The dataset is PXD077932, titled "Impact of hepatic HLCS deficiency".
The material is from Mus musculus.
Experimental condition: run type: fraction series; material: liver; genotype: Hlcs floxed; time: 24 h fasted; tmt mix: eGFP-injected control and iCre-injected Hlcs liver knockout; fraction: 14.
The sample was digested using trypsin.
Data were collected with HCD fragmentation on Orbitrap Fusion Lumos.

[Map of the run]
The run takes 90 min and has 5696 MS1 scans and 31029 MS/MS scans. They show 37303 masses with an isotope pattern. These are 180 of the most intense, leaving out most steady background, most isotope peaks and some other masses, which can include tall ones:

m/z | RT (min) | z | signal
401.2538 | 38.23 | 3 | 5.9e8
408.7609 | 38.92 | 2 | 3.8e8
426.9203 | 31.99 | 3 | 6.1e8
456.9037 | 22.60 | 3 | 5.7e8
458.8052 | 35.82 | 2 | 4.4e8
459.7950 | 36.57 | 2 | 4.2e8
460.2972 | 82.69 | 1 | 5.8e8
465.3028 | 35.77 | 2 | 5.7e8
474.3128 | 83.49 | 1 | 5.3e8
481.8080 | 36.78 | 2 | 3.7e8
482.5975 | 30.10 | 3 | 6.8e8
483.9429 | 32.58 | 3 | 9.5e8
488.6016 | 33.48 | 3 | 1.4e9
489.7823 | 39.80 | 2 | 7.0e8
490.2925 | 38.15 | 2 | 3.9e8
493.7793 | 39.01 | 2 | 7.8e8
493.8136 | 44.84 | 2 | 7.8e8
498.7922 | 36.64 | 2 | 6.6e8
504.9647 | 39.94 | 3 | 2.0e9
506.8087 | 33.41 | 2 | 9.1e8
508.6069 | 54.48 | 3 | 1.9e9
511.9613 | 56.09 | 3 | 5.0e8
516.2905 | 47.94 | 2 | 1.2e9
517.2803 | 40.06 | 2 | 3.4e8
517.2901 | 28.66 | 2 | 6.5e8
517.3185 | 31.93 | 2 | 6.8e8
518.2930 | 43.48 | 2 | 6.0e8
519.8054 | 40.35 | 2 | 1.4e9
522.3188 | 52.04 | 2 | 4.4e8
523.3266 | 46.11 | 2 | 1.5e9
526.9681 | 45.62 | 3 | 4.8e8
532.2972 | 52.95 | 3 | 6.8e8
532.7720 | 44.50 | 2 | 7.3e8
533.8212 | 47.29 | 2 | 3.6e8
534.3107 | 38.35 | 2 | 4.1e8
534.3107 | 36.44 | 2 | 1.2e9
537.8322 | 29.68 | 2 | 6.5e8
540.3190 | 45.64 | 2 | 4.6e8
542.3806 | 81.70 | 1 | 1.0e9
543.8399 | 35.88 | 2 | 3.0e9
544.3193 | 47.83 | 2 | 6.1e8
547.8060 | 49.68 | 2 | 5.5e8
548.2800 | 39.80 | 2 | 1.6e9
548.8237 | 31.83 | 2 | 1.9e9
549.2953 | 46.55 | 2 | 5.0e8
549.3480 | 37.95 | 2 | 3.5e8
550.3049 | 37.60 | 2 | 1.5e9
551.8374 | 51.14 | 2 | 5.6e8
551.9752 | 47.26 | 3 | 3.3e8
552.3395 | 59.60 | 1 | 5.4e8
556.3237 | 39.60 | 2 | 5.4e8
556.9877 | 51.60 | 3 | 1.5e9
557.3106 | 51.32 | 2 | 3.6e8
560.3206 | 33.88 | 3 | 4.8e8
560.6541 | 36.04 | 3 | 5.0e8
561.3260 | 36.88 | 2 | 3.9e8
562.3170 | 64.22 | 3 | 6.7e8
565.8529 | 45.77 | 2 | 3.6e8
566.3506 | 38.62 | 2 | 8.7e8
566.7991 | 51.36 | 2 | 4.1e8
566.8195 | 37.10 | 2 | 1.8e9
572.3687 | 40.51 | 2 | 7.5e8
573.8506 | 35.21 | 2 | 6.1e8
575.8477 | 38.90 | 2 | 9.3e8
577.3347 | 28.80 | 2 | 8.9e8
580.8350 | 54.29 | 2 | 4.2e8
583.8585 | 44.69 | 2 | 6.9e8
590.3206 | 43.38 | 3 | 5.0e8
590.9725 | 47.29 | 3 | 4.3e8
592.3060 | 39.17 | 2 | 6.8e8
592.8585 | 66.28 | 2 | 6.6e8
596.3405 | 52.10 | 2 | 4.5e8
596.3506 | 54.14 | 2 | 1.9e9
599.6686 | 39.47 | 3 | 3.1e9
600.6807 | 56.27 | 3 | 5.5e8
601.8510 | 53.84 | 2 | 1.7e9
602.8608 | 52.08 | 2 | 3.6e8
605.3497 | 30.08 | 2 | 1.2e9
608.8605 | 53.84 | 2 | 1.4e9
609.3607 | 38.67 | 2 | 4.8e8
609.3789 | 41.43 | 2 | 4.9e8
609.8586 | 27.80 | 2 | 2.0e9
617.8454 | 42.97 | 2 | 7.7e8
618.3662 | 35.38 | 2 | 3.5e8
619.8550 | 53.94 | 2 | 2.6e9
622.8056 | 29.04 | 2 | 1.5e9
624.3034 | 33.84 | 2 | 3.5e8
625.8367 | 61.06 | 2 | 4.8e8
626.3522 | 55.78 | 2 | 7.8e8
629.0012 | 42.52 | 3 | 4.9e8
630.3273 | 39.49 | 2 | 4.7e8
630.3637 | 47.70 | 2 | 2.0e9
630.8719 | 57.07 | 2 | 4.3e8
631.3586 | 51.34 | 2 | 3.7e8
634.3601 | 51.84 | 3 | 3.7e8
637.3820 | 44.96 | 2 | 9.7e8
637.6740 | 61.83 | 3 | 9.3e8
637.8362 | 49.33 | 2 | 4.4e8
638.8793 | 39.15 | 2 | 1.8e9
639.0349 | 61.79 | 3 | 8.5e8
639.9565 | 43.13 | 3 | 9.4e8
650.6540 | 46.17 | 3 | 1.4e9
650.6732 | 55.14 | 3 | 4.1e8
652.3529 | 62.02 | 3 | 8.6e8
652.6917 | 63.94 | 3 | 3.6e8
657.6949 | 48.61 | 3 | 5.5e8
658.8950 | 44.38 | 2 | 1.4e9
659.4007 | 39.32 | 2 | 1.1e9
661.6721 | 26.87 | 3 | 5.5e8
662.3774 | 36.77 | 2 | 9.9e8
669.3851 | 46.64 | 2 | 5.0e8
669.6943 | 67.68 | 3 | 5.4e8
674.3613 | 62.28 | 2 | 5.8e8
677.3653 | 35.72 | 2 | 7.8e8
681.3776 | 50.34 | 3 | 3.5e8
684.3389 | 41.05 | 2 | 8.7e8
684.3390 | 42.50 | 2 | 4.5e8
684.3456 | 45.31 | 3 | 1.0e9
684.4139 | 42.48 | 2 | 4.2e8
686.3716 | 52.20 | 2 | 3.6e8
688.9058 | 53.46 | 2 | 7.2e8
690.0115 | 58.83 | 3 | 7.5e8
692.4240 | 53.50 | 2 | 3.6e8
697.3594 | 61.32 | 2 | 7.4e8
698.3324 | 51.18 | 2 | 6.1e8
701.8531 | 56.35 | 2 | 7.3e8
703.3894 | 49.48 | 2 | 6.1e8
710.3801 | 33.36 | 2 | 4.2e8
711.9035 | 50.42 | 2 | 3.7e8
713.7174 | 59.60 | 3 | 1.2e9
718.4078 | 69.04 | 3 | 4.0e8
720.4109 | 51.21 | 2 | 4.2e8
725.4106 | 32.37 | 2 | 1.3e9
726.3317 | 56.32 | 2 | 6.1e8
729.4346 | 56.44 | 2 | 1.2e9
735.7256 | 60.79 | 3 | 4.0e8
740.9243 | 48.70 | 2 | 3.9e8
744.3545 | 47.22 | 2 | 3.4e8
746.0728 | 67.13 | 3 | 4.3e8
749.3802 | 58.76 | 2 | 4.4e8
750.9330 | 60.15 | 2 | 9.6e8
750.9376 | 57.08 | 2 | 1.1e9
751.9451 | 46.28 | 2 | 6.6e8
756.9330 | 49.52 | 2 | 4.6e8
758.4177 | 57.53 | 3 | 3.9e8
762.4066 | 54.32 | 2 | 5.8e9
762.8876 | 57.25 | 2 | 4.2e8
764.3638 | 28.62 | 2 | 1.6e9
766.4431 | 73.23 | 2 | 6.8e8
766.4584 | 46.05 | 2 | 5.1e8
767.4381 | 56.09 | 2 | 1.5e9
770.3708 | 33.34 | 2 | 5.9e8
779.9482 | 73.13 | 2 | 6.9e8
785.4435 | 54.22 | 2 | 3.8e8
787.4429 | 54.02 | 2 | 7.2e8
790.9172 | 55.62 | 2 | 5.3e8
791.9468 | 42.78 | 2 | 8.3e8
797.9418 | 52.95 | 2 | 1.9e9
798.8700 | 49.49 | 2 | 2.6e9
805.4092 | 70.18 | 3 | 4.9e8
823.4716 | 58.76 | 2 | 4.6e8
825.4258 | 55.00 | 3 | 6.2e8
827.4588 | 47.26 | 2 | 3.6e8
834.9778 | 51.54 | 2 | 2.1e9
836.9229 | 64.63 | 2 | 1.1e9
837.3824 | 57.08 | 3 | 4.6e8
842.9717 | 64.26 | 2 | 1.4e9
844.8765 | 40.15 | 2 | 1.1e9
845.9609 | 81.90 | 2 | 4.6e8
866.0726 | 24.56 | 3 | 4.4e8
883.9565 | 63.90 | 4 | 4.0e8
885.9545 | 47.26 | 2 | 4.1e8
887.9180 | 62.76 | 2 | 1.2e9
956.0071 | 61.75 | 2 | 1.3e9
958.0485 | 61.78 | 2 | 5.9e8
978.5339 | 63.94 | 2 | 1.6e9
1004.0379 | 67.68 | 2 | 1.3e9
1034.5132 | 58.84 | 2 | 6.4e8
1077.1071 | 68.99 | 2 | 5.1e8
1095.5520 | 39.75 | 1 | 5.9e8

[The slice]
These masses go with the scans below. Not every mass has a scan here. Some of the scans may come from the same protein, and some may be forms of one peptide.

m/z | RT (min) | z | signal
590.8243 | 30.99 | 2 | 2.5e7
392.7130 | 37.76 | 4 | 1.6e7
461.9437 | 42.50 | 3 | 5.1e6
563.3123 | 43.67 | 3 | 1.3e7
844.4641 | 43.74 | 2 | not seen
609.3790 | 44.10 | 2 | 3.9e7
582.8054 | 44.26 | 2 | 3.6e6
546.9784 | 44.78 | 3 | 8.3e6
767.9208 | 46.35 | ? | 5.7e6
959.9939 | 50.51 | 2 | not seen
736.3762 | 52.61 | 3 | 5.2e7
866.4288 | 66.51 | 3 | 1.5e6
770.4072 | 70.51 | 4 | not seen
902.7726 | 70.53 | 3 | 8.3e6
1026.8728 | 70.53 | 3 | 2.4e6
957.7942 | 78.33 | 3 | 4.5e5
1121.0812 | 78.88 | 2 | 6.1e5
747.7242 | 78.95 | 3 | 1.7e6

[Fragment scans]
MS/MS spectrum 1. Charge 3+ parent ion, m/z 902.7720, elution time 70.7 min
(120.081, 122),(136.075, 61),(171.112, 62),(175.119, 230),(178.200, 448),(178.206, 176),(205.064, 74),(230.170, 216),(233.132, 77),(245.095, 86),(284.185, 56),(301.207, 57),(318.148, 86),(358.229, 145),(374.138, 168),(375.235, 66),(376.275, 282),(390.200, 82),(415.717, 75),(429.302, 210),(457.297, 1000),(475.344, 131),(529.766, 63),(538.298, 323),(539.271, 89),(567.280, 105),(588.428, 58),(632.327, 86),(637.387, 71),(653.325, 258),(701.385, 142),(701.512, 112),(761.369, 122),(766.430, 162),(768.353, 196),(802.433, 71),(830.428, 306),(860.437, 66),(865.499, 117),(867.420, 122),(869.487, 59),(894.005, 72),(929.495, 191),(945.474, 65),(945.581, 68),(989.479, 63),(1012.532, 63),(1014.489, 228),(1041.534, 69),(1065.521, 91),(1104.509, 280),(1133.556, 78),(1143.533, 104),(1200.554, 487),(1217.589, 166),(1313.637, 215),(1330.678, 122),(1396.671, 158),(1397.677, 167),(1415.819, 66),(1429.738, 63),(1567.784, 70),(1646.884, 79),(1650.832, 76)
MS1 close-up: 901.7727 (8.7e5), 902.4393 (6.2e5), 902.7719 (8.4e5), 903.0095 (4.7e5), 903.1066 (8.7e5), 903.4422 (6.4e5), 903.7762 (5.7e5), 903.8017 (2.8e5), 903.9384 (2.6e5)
Assigned peaks:
120.081	imm. F
136.075	imm. Y
171.112	int GL
175.119	y1
230.170	cleaved tag
301.207	b1
318.148	int GLM(ox)
358.229	b2
375.235	y3
429.302	a3
457.297	b3
538.298	y4
653.325	y5
768.353	y6
867.420	y7
1014.489	y8
1133.556	b9
1143.533	y9
1200.554	y10
1313.637	y11
1396.671	y12-CH4SO
1397.677	y12-CH4SO isotope
Top candidate: (tmt)-AGVPM(diox)EVMGLM(ox)LGEFVDDYTVR (60%) or (tmt)-AGVPMEVM(diox)GLM(ox)LGEFVDDYTVR (30%)
Protein: 26S proteasome non-ATPase regulatory subunit 14 (Psmd14, O35593)

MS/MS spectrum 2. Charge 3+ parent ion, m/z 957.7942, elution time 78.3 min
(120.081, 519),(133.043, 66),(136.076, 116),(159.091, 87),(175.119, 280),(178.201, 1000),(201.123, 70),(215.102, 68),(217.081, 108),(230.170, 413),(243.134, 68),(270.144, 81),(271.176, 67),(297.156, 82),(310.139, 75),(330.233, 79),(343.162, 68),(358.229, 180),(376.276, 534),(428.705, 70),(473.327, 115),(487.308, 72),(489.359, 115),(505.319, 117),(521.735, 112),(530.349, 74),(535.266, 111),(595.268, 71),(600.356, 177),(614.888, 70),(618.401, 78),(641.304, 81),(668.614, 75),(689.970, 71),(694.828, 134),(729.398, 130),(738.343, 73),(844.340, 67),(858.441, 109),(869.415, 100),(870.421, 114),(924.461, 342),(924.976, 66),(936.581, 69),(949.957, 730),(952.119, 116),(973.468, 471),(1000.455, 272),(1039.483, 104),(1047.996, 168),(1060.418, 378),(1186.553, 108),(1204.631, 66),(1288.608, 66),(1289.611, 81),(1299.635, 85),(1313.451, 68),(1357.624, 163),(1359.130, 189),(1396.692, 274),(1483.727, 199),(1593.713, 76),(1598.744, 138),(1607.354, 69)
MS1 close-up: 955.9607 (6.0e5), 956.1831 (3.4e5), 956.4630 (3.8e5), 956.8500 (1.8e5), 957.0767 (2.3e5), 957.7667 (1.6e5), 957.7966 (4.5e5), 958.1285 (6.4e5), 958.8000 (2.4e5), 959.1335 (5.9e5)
Assigned peaks:
120.081	imm. F
133.043	imm. C(cam)
175.119	y1
217.081	int ES
230.170	cleaved tag
243.134	int LE
271.176	y2-NH3
330.233	a1
358.229	b1
535.266	y4
600.356	b3
694.828	b10(2+)
729.398	b4
738.343	b11(2+)
858.441	b5
869.415	y14-NH3(2+)
924.461	y7
949.957	y16(2+)
952.119	p-NH3(3+)
973.468	b6
1039.483	y8
1047.996	b16(2+)
1186.553	y9
1299.635	y10
1396.692	y11
1483.727	y12
1598.744	y13
Top candidate: (tmt)-QLEEEDGSRDSPLFDFIESC(cam)LR (99%)
Protein: Coatomer subunit gamma-1 (Copg1, Q9QZE5)

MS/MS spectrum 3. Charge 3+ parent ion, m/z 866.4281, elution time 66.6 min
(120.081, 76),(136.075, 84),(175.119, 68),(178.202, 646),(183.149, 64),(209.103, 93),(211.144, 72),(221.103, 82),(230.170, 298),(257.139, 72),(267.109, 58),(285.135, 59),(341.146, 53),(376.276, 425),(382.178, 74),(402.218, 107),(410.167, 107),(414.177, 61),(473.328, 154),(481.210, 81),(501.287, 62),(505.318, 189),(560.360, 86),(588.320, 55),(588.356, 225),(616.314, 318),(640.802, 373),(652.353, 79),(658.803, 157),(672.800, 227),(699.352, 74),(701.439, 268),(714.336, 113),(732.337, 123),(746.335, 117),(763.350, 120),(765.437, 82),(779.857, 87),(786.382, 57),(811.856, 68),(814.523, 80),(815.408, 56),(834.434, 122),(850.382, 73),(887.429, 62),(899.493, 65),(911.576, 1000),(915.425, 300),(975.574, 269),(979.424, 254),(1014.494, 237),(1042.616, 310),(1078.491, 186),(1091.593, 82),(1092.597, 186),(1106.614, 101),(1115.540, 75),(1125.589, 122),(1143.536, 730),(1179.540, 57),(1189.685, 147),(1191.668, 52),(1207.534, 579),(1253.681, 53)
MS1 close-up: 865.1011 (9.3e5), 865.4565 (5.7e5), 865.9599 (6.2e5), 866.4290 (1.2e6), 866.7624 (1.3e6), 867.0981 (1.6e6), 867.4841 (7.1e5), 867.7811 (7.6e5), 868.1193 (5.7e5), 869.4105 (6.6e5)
Assigned peaks:
120.081	imm. F
230.170	cleaved tag
376.276	y1
402.218	b2
414.177	int EHF
501.287	b3
505.318	y2
588.320	a4
588.356	y3-CH4SO
616.314	b4
652.353	y3
672.800	b10(2+)
699.352	b5-CH4SO
701.439	y4-CH4SO
746.335	b11(2+)
763.350	b5
765.437	y4
786.382	b6-CH4SO
811.856	b12(2+)
814.523	y5-CH4SO
850.382	b6
911.576	y6-CH4SO
915.425	b7-CH4SO
975.574	y6
979.424	b7
1014.494	b8-CH4SO
1042.616	y7-CH4SO
1078.491	b8
1106.614	y7
1143.536	b9-CH4SO
1179.540	a9
1189.685	y8-CH4SO
1207.534	b9
1253.681	y8
Top candidate: (tmt)-GDVDM(ox)SEVEHFMPILM(ox)EK(tmt) (99%)
Protein: AP-1 complex subunit mu-1 (Ap1m1, P35585)

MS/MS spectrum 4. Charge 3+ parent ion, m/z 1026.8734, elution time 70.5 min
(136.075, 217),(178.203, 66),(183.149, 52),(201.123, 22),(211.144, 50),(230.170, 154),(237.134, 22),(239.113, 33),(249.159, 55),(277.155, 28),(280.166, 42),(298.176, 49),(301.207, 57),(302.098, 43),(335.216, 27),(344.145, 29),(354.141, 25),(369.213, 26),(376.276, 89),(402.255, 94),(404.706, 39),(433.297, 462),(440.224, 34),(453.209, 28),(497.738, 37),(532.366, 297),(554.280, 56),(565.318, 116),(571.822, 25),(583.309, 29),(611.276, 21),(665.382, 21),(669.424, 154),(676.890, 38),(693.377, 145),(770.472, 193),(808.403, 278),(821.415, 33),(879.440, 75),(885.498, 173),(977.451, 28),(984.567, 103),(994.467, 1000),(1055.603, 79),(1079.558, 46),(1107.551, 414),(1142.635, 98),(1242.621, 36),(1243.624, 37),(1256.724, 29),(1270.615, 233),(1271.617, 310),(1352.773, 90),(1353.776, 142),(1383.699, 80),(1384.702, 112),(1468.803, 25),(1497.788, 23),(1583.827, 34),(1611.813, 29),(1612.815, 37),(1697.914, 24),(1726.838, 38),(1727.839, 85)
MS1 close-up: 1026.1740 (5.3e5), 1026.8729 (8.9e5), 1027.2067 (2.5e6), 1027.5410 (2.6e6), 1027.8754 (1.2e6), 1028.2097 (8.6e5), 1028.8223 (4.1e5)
Assigned peaks:
136.075	imm. Y
183.149	int PL-CO
201.123	int LS
211.144	int PL
230.170	cleaved tag
237.134	int HV
239.113	int TH
249.159	int IY-CO
277.155	int IY
280.166	int PLS-H2O
298.176	int PLS
301.207	b1
302.098	int DAD
335.216	y4(2+)
344.145	int LDD
354.141	int DTH
369.213	int PLSA
376.276	y1
402.255	b2
433.297	y2
453.209	int VDTH
532.366	y3
565.318	b3
571.822	y9(2+)
583.309	int PLSAVD
665.382	a4
669.424	y4
676.890	y11(2+)
693.377	b4
770.472	y5
808.403	b5
879.440	b6
885.498	y6
984.567	y7
994.467	b7
1055.603	y8
1079.558	a8
1107.551	b8
1142.635	y9
1242.621	a9
1243.624	a9 isotope
1270.615	b9
1271.617	b9 isotope
1352.773	y11
1353.776	y11 isotope
1383.699	b10
1384.702	b10 isotope
1611.813	b12
1612.815	b12 isotope
1726.838	b13
Top candidate: (tmt)-ATYQDADIYILDDPLSAVDTHVGK(tmt) (99%)
Protein: ATP-binding cassette sub-family C member 2 (Abcc2, Q8VI47)

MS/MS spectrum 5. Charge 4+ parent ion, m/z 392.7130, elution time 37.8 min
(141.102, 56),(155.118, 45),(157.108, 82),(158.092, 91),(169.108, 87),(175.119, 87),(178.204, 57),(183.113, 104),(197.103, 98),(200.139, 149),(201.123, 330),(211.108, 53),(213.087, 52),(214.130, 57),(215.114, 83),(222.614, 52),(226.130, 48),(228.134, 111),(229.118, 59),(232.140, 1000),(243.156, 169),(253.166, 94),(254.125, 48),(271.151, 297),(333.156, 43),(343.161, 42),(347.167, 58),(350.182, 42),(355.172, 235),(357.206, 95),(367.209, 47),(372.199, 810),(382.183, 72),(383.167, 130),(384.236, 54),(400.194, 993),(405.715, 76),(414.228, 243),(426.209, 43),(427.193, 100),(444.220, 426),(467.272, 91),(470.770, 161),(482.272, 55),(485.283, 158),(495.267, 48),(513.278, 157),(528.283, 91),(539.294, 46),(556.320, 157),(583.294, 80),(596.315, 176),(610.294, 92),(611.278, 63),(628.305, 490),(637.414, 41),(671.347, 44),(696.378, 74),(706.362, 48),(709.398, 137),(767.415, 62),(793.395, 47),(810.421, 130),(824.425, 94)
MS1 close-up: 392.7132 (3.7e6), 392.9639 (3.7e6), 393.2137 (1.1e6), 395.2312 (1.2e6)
Assigned peaks:
157.108	y1-H2O
158.092	y1-NH3
175.119	y1
197.103	b2-NH3
200.139	int IN-CO
201.123	int LD-CO
213.087	int PD
214.130	b2
215.114	y2-NH3
222.614	y4(2+)
228.134	int IN
229.118	int LD
232.140	y2
243.156	a3
254.125	b3-NH3
271.151	b3
343.161	int DIN
347.167	y3
357.206	y6(2+)
372.199	a4
382.183	b4-H2O
383.167	b4-NH3
384.236	int NLR
400.194	b4
405.715	y7-NH3(2+)
414.228	y7(2+)
426.209	y4-H2O
427.193	y4-NH3
444.220	y4
470.770	y8(2+)
482.272	int LRPD
485.283	a5
495.267	b5-H2O
513.278	b5
528.283	y9(2+)
583.294	y5-NH3
610.294	b6-H2O
611.278	b6-NH3
628.305	b6
696.378	y6-NH3
706.362	y13(2+)
810.421	y7-NH3
Top candidate: RGGELDINLRPDGR (99%)
Protein: Phenazine biosynthesis-like domain-containing protein 2 (Pbld2, Q9CXN7)

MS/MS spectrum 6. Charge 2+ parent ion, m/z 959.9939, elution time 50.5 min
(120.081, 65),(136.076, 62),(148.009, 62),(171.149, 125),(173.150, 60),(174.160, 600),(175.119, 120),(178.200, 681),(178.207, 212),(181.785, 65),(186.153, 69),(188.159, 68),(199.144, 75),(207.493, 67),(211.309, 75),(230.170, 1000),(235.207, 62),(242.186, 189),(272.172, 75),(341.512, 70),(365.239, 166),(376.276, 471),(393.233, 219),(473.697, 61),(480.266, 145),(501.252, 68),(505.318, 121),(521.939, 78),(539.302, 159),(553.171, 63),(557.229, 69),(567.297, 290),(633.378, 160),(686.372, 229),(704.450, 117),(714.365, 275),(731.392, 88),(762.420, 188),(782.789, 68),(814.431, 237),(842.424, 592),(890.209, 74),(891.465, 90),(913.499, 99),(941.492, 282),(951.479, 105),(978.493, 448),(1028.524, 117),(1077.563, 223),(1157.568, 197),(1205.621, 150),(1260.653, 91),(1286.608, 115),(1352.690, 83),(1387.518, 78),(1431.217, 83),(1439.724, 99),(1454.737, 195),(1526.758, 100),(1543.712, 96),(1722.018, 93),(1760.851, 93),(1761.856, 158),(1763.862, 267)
Assigned peaks:
120.081	imm. F
136.076	imm. Y
230.170	cleaved tag
365.239	a1
376.276	y1
393.233	b1
480.266	b2
505.318	y2
539.302	a3
567.297	b3
633.378	y3
686.372	a4
714.365	b4
762.420	y4
814.431	a5
842.424	b5
891.465	y5
913.499	a6
941.492	b6
951.479	p-NH3(2+)
978.493	y6
1028.524	b7
1077.563	y7
1157.568	b8
1205.621	y8
1286.608	b9
1352.690	y9
1439.724	y10
1526.758	y11
1543.712	b11
Top candidate: (tmt)-YSSFQVSEEQEK(tmt) (99%)
Protein: Ficolin-1 (Fcn1, O70165)

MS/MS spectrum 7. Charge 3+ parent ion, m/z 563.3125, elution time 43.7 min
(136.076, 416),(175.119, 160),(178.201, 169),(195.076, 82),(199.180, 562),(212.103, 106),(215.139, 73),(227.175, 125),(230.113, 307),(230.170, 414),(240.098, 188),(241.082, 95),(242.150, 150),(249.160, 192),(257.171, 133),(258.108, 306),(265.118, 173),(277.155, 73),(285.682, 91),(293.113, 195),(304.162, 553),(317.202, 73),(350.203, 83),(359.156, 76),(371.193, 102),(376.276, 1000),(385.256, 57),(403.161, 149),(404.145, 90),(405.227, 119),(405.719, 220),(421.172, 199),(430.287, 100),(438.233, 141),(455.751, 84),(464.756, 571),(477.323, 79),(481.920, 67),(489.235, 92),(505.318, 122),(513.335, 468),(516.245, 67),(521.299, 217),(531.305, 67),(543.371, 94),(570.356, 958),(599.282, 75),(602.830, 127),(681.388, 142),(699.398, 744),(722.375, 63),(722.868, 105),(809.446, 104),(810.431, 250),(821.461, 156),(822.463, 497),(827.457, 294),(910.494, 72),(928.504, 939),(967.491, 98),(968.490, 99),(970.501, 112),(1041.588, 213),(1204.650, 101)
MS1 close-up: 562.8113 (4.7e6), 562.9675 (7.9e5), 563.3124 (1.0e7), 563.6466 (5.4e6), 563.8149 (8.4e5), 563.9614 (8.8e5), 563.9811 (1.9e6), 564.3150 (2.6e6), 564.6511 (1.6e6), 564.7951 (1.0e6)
Assigned peaks:
136.076	imm. Y
199.180	a2
212.103	int TQ-H2O
215.139	int IT
227.175	b2
230.113	int TQ
230.170	cleaved tag
240.098	int QE-H2O
242.150	int LQ
249.160	int YI-CO
257.171	y2(2+)
258.108	int QE
265.118	int EY-CO
277.155	int YI
285.682	y3(2+)
293.113	int EY
350.203	y4(2+)
359.156	int TQE
371.193	int LQE
376.276	y1
403.161	int QEY-H2O
405.227	y5-H2O(2+)
405.719	y5-NH3(2+)
421.172	int QEY
455.751	y6-H2O(2+)
464.756	y6(2+)
513.335	y2
521.299	y7(2+)
570.356	y3
602.830	y8(2+)
681.388	y4-H2O
699.398	y4
722.375	y10-H2O(2+)
722.868	y10-NH3(2+)
809.446	y5-H2O
810.431	y5-NH3
827.457	y5
910.494	y6-H2O
928.504	y6
1041.588	y7
1204.650	y8
Top candidate: ILQEYITQEGHK(tmt) (99%)
Protein: AP-1 complex subunit mu-1 (Ap1m1, P35585)

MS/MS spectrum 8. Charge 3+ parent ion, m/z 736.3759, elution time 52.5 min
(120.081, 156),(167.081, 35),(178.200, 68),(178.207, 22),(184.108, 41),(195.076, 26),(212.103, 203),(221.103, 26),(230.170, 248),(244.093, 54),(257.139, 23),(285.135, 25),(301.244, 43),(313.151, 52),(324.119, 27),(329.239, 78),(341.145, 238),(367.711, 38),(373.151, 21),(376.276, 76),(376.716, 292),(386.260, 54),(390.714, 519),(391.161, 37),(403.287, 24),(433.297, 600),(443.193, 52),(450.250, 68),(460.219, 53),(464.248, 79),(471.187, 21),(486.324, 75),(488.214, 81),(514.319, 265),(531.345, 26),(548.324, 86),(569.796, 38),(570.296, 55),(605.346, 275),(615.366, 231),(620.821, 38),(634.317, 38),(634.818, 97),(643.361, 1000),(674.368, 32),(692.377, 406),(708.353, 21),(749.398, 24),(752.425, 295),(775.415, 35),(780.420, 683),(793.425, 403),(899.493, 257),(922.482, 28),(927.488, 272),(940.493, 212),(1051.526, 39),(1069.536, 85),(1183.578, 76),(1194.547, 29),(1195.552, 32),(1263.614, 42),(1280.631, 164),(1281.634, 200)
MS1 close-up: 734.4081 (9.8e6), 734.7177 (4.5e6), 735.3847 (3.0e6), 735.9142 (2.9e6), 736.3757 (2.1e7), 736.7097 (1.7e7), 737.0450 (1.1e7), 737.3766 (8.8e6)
Assigned peaks:
120.081	imm. F
184.108	int PN-CO
212.103	int PN
230.170	cleaved tag
244.093	int NE
257.139	int HF-CO
285.135	int HF
301.244	a1
329.239	b1
341.145	int PNE
373.151	int NEF-H2O
376.276	y1
386.260	b2
390.714	b5(2+)
391.161	int NEF
433.297	y2
464.248	b6(2+)
486.324	a3
488.214	int FPNE
514.319	b3
548.324	y3
569.796	b8(2+)
605.346	y4
615.366	a4
634.317	b9(2+)
643.361	b4
674.368	y5-H2O
692.377	y5
752.425	a5
775.415	y6-H2O
780.420	b5
793.425	y6
899.493	a6
922.482	y7-H2O
927.488	b6
940.493	y7
1051.526	y8-H2O
1069.536	y8
1183.578	y9
1263.614	y10-NH3
1280.631	y10
1281.634	y10 isotope
Top candidate: (tmt)-VGQEHFPNEFTSGDGK(tmt) (99%)
Protein: Beta-ureidopropionase (Upb1, Q8VC97)

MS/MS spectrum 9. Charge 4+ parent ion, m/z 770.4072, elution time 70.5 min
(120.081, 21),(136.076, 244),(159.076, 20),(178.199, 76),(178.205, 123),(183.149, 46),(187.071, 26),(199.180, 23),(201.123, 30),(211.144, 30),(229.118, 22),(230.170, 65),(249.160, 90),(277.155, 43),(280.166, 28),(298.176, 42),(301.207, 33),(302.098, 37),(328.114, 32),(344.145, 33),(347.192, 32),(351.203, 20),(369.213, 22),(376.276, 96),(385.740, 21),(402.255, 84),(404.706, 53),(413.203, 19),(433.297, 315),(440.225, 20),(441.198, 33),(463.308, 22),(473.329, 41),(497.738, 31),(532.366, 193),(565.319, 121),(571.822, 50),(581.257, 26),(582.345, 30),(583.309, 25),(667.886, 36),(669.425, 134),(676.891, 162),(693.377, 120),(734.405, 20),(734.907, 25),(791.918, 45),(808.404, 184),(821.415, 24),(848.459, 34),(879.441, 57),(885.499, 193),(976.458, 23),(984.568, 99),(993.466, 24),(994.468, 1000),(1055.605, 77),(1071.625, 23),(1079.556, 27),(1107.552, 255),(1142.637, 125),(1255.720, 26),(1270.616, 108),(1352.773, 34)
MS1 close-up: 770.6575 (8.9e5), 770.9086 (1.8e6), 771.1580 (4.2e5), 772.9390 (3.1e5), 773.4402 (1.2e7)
The same neutral mass as scan 4, at another charge and at about the same time. The peaks in common include that scan's y4, y6, y7, y8, y9, y9(2+), y11 and y11(2+).
Assigned peaks:
136.076	imm. Y
159.076	int SA
183.149	int PL-CO
187.071	int DA
201.123	int LS
211.144	int PL
229.118	int DI
230.170	cleaved tag
249.160	int IY-CO
277.155	int IY
280.166	int PLS-H2O
298.176	int PLS
301.207	b1
302.098	int DAD
328.114	int DDP
344.145	int LDD
369.213	int PLSA
376.276	y1
385.740	y5(2+)
402.255	b2
413.203	int DPLS
433.297	y2
441.198	int LDDP
532.366	y3
565.319	b3
571.822	y9(2+)
583.309	int PLSAVD
667.886	y11-H2O(2+)
669.425	y4
676.891	y11(2+)
693.377	b4
734.405	y12(2+)
734.907	y12(2+) isotope
791.918	y13(2+)
808.404	b5
848.459	y14(2+)
879.441	b6
885.499	y6
976.458	b7-H2O
984.568	y7
994.468	b7
1055.605	y8
1079.556	a8
1107.552	b8
1142.637	y9
1255.720	y10
1270.616	b9
1352.773	y11
Top candidate: (tmt)-ATYQDADIYILDDPLSAVDTHVGK(tmt) (99%)
Protein: ATP-binding cassette sub-family C member 2 (Abcc2, Q8VI47)

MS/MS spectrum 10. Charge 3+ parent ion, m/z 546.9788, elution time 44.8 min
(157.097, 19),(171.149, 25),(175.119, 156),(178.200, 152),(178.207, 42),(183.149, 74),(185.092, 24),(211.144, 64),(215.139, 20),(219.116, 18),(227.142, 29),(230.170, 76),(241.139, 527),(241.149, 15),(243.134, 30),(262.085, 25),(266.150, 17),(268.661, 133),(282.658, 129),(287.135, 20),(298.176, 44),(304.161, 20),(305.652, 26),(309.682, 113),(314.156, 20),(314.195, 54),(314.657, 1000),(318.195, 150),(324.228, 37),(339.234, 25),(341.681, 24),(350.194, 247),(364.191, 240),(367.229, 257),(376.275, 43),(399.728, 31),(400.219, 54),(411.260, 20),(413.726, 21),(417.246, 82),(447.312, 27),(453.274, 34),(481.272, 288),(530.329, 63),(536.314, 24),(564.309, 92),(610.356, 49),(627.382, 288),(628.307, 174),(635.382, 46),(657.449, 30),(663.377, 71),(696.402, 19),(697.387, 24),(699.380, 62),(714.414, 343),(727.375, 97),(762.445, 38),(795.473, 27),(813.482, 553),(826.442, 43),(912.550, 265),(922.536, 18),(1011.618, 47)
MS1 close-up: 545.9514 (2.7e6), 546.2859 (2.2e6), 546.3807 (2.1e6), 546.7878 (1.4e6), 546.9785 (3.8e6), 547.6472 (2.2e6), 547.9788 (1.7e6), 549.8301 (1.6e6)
Assigned peaks:
157.097	int SP-CO
175.119	y1
183.149	int PI-CO
185.092	int SP
211.144	int PI
215.139	int LE-CO
230.170	cleaved tag
241.139	b2(2+)
243.134	int LE
262.085	int NM(ox)
287.135	y2-NH3
298.176	int SPI
304.161	y2
305.652	b3-H2O(2+)
314.195	y5(2+)
314.657	b3(2+)
324.228	int PIL
339.234	a1
364.191	b4(2+)
367.229	b1
400.219	y3-NH3
411.260	int SPIL
413.726	b5(2+)
417.246	y3
453.274	a2
481.272	b2
530.329	y4
564.309	b3-CH4SO
610.356	y5-NH3
627.382	y5
628.307	b3
663.377	b4-CH4SO
696.402	y6-H2O
697.387	y6-NH3
699.380	a4
714.414	y6
727.375	b4
762.445	b5-CH4SO
795.473	y7-H2O
813.482	y7
826.442	b5
912.550	y8
1011.618	y9
Top candidate: (tmt)-HNM(ox)VVVSPILER (99%)
Protein: Beta-ureidopropionase (Upb1, Q8VC97)

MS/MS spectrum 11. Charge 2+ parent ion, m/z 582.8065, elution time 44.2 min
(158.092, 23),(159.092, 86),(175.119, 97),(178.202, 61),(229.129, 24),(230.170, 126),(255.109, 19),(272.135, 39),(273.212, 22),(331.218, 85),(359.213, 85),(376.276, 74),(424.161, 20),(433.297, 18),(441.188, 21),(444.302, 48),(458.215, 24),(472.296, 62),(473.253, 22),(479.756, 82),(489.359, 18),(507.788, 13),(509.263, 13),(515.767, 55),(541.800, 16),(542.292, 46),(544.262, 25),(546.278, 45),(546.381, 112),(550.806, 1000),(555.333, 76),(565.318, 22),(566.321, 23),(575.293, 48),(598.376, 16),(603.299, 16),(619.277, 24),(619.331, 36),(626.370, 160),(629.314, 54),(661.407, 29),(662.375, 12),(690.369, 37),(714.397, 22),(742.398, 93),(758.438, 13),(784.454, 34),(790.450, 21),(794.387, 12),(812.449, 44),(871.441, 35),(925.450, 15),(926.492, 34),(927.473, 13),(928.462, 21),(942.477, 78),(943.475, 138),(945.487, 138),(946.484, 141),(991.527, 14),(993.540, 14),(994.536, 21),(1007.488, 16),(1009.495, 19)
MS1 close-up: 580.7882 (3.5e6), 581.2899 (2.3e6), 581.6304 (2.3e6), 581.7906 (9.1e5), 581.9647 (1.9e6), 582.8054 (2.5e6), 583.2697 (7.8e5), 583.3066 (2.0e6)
Assigned peaks:
158.092	y1-NH3
159.092	imm. W
175.119	y1
230.170	cleaved tag
272.135	y2-NH3
331.218	a1
359.213	b1
444.302	a2
458.215	y3-NH3
472.296	b2
546.278	y4
550.806	p-CH4SO(2+)
555.333	b3-CH4SO
619.331	b3
626.370	b4-CH4SO
629.314	y5-CH4SO
662.375	a4
690.369	b4
742.398	y6-CH4SO
812.449	b5-CH4SO
926.492	b6-CH4SO
Top candidate: (tmt)-ELM(ox)AWNR (99%)
Protein: Small ribosomal subunit protein mS26 (Mrps26, Q80ZS3)

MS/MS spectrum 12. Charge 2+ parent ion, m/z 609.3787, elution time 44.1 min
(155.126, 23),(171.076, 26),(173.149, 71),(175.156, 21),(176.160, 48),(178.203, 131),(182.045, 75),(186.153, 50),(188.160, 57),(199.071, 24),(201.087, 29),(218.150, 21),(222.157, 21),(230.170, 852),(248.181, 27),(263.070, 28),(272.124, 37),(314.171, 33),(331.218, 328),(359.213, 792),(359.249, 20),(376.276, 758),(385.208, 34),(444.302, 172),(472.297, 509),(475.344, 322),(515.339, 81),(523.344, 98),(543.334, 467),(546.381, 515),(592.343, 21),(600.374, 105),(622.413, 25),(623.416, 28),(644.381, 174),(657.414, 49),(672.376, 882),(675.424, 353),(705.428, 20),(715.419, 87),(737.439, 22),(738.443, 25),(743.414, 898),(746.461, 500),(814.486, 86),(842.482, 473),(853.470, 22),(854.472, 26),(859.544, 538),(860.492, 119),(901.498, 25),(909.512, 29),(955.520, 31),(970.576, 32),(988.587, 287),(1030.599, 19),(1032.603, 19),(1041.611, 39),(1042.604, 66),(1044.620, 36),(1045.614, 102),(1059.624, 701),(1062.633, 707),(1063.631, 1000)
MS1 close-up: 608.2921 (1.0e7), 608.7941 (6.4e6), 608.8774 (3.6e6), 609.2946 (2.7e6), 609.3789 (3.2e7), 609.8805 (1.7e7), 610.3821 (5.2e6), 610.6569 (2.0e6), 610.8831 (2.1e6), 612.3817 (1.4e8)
Assigned peaks:
201.087	int AE
230.170	cleaved tag
272.124	int AEA
314.171	int LAE
331.218	a1
359.213	b1
359.249	y1-NH3
376.276	y1
385.208	int LAEA
444.302	a2
472.297	b2
475.344	y2
515.339	a3
543.334	b3
546.381	y3
600.374	p-H2O(2+)
644.381	a4
657.414	y4-H2O
672.376	b4
675.424	y4
715.419	a5
743.414	b5
746.461	y5
814.486	a6
842.482	b6
859.544	y6
Top candidate: (tmt)-ELAEAVK(tmt) (95%)
Protein: Beta-ureidopropionase (Upb1, Q8VC97) (or a close relative)

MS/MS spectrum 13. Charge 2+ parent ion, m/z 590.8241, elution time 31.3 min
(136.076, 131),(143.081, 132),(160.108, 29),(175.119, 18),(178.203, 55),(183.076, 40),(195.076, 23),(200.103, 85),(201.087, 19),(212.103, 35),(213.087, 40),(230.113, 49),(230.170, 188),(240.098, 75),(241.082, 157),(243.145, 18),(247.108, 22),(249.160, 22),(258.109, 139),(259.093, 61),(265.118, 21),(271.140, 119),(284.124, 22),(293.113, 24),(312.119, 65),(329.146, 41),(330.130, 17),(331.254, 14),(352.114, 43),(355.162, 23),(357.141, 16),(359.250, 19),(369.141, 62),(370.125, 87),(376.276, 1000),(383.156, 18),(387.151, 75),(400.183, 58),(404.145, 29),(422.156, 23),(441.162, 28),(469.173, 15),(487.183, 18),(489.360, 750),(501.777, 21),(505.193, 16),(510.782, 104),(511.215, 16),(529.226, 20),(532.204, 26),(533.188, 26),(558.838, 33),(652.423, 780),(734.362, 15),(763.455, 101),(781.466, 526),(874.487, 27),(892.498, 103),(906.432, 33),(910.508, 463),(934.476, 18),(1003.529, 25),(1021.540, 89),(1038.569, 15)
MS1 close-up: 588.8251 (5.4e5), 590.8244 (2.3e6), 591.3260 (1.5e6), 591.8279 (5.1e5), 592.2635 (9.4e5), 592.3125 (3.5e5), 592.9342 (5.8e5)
Assigned peaks:
136.076	imm. Y
143.081	b2
200.103	int AQ
230.113	int QE-CO
230.170	cleaved tag
240.098	int QE-H2O
241.082	int EE-H2O
243.145	a3
258.109	int QE
259.093	int EE
265.118	int EY-CO
271.140	b3
293.113	int EY
329.146	int AQE
359.250	y1-NH3
369.141	int QEE-H2O
376.276	y1
383.156	b4-NH3
387.151	int QEE
400.183	b4
404.145	int EEY-H2O
422.156	int EEY
489.360	y2
510.782	y6-H2O(2+)
511.215	b5-H2O
529.226	b5
652.423	y3
763.455	y4-H2O
781.466	y4
892.498	y5-H2O
910.508	y5
1021.540	y6-NH3
1038.569	y6
Top candidate: AAQEEYIK(tmt) (99%)
Protein: Fructose-bisphosphate aldolase A (Aldoa, P05064)

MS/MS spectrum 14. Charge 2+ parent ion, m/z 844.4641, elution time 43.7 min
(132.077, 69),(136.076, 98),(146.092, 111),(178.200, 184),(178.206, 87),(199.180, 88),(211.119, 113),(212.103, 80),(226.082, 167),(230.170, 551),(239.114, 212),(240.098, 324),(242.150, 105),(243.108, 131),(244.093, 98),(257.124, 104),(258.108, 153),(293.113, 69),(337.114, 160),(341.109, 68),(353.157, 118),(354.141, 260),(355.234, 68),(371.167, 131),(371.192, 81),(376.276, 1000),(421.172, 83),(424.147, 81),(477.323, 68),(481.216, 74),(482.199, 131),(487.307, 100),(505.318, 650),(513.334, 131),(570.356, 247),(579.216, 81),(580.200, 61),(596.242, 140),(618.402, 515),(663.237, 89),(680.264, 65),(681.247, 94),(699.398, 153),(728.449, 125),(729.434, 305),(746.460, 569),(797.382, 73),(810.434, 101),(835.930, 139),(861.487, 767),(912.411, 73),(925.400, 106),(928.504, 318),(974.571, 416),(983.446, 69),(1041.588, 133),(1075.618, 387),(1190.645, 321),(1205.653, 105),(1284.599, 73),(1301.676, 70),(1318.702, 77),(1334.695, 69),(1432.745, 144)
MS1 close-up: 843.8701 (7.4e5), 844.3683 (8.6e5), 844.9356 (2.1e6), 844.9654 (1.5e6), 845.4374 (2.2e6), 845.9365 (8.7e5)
Same neutral mass as scan 7, at another charge and at about the same time. The peaks in common include scan 7's y1, y2, y3, y4, y6 and y7.
Assigned peaks:
136.076	imm. Y
199.180	a2
230.170	cleaved tag
355.234	b3
371.192	int LQE
376.276	y1
421.172	int QEY
513.334	y2
570.356	y3
699.398	y4
810.434	y5-NH3
928.504	y6
1041.588	y7
Top candidate: ILQEYITQEGHK(tmt) (99%)
Protein: AP-1 complex subunit mu-1 (Ap1m1, P35585)

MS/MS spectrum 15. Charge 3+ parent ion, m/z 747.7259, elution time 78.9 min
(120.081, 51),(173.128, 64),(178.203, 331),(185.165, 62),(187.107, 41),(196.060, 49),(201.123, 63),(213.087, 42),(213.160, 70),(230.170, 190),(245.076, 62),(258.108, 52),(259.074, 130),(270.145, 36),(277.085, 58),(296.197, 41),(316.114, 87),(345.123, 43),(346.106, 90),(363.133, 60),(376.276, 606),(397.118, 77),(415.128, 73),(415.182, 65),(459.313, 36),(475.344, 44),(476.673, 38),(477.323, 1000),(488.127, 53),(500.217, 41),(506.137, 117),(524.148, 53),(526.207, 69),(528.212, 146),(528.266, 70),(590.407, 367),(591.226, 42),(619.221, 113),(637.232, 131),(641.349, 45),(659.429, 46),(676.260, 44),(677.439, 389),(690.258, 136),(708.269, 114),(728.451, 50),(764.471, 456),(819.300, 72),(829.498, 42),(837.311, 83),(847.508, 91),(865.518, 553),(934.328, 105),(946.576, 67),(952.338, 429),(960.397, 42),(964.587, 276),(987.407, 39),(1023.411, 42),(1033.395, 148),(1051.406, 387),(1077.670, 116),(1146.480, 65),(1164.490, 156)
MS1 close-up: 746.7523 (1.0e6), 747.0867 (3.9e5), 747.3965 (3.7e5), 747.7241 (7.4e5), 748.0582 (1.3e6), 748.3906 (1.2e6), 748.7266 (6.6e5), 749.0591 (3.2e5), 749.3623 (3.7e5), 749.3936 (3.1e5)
Assigned peaks:
173.128	int VT-CO
185.165	int VI-CO
201.123	int VT
213.087	b2-CH4SO
213.160	int VI
230.170	cleaved tag
245.076	int ED
259.074	b2-H2O
277.085	b2
316.114	int AED
346.106	b3-H2O
376.276	y1
415.182	int AEDV
459.313	y2-H2O
477.323	y2
506.137	b4-H2O
524.148	b4
590.407	y3
619.221	b5-H2O
637.232	b5
659.429	y4-H2O
677.439	y4
690.258	b6-H2O
708.269	b6
764.471	y5
819.300	b7-H2O
837.311	b7
847.508	y6-H2O
865.518	y6
934.328	b8-H2O
946.576	y7-H2O
952.338	b8
964.587	y7
987.407	b9-CH4SO
1023.411	a9
1033.395	b9-H2O
1051.406	b9
1077.670	y8
1146.480	b10-H2O
1164.490	b10
Top candidate: EM(ox)SC(cam)IAEDVIIVTSSLTK(tmt) (99%)
Protein: Coatomer subunit gamma-1 (Copg1, Q9QZE5)

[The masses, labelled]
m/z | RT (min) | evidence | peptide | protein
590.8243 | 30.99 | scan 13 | AAQEEYIK(tmt) | Aldoa
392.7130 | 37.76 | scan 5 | RGGELDINLRPDGR | Pbld2
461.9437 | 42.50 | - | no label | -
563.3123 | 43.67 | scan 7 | ILQEYITQEGHK(tmt) | Ap1m1
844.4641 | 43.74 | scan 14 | ILQEYITQEGHK(tmt) | Ap1m1
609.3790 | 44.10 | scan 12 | (tmt)-ELAEAVK(tmt) | Upb1 (or a close relative)
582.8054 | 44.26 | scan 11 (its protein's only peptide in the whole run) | (tmt)-ELM(ox)AWNR | Mrps26 (rests on one peptide)
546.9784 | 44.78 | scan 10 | (tmt)-HNM(ox)VVVSPILER | Upb1
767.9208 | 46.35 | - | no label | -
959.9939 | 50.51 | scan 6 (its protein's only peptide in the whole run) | (tmt)-YSSFQVSEEQEK(tmt) | Fcn1 (rests on one peptide)
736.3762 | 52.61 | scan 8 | (tmt)-VGQEHFPNEFTSGDGK(tmt) | Upb1
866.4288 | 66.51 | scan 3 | (tmt)-GDVDM(ox)SEVEHFMPILM(ox)EK(tmt) | Ap1m1
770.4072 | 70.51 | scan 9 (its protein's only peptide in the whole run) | (tmt)-ATYQDADIYILDDPLSAVDTHVGK(tmt) | Abcc2 (rests on one peptide)
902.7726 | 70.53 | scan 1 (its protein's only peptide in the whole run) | (tmt)-AGVPM(diox)EVMGLM(ox)LGEFVDDYTVR (site uncertain) | Psmd14 (rests on one peptide)
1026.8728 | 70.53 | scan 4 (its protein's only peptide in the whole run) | (tmt)-ATYQDADIYILDDPLSAVDTHVGK(tmt) | Abcc2 (rests on one peptide)
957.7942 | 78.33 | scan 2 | (tmt)-QLEEEDGSRDSPLFDFIESC(cam)LR | Copg1
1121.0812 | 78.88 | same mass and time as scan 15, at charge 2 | EM(ox)SC(cam)IAEDVIIVTSSLTK(tmt) | Copg1
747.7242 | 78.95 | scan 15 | EM(ox)SC(cam)IAEDVIIVTSSLTK(tmt) | Copg1

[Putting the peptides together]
- Scans 2 and 15: 2 peptides of Coatomer subunit gamma-1 (Copg1, Q9QZE5). These scans cover residues 94-111 and 239-260 of its 874 residues.
- Scans 3, 7 and 14: 2 peptides of AP-1 complex subunit mu-1 (Ap1m1, P35585). These scans cover residues 23-40 and 130-141 of its 423 residues.
- Scans 8, 10 and 12: 3 peptides of Beta-ureidopropionase (Upb1, Q8VC97). These scans cover residues 158-169, 289-304 and 368-374 of its 393 residues. 1 of the peptides could also come from a close relative.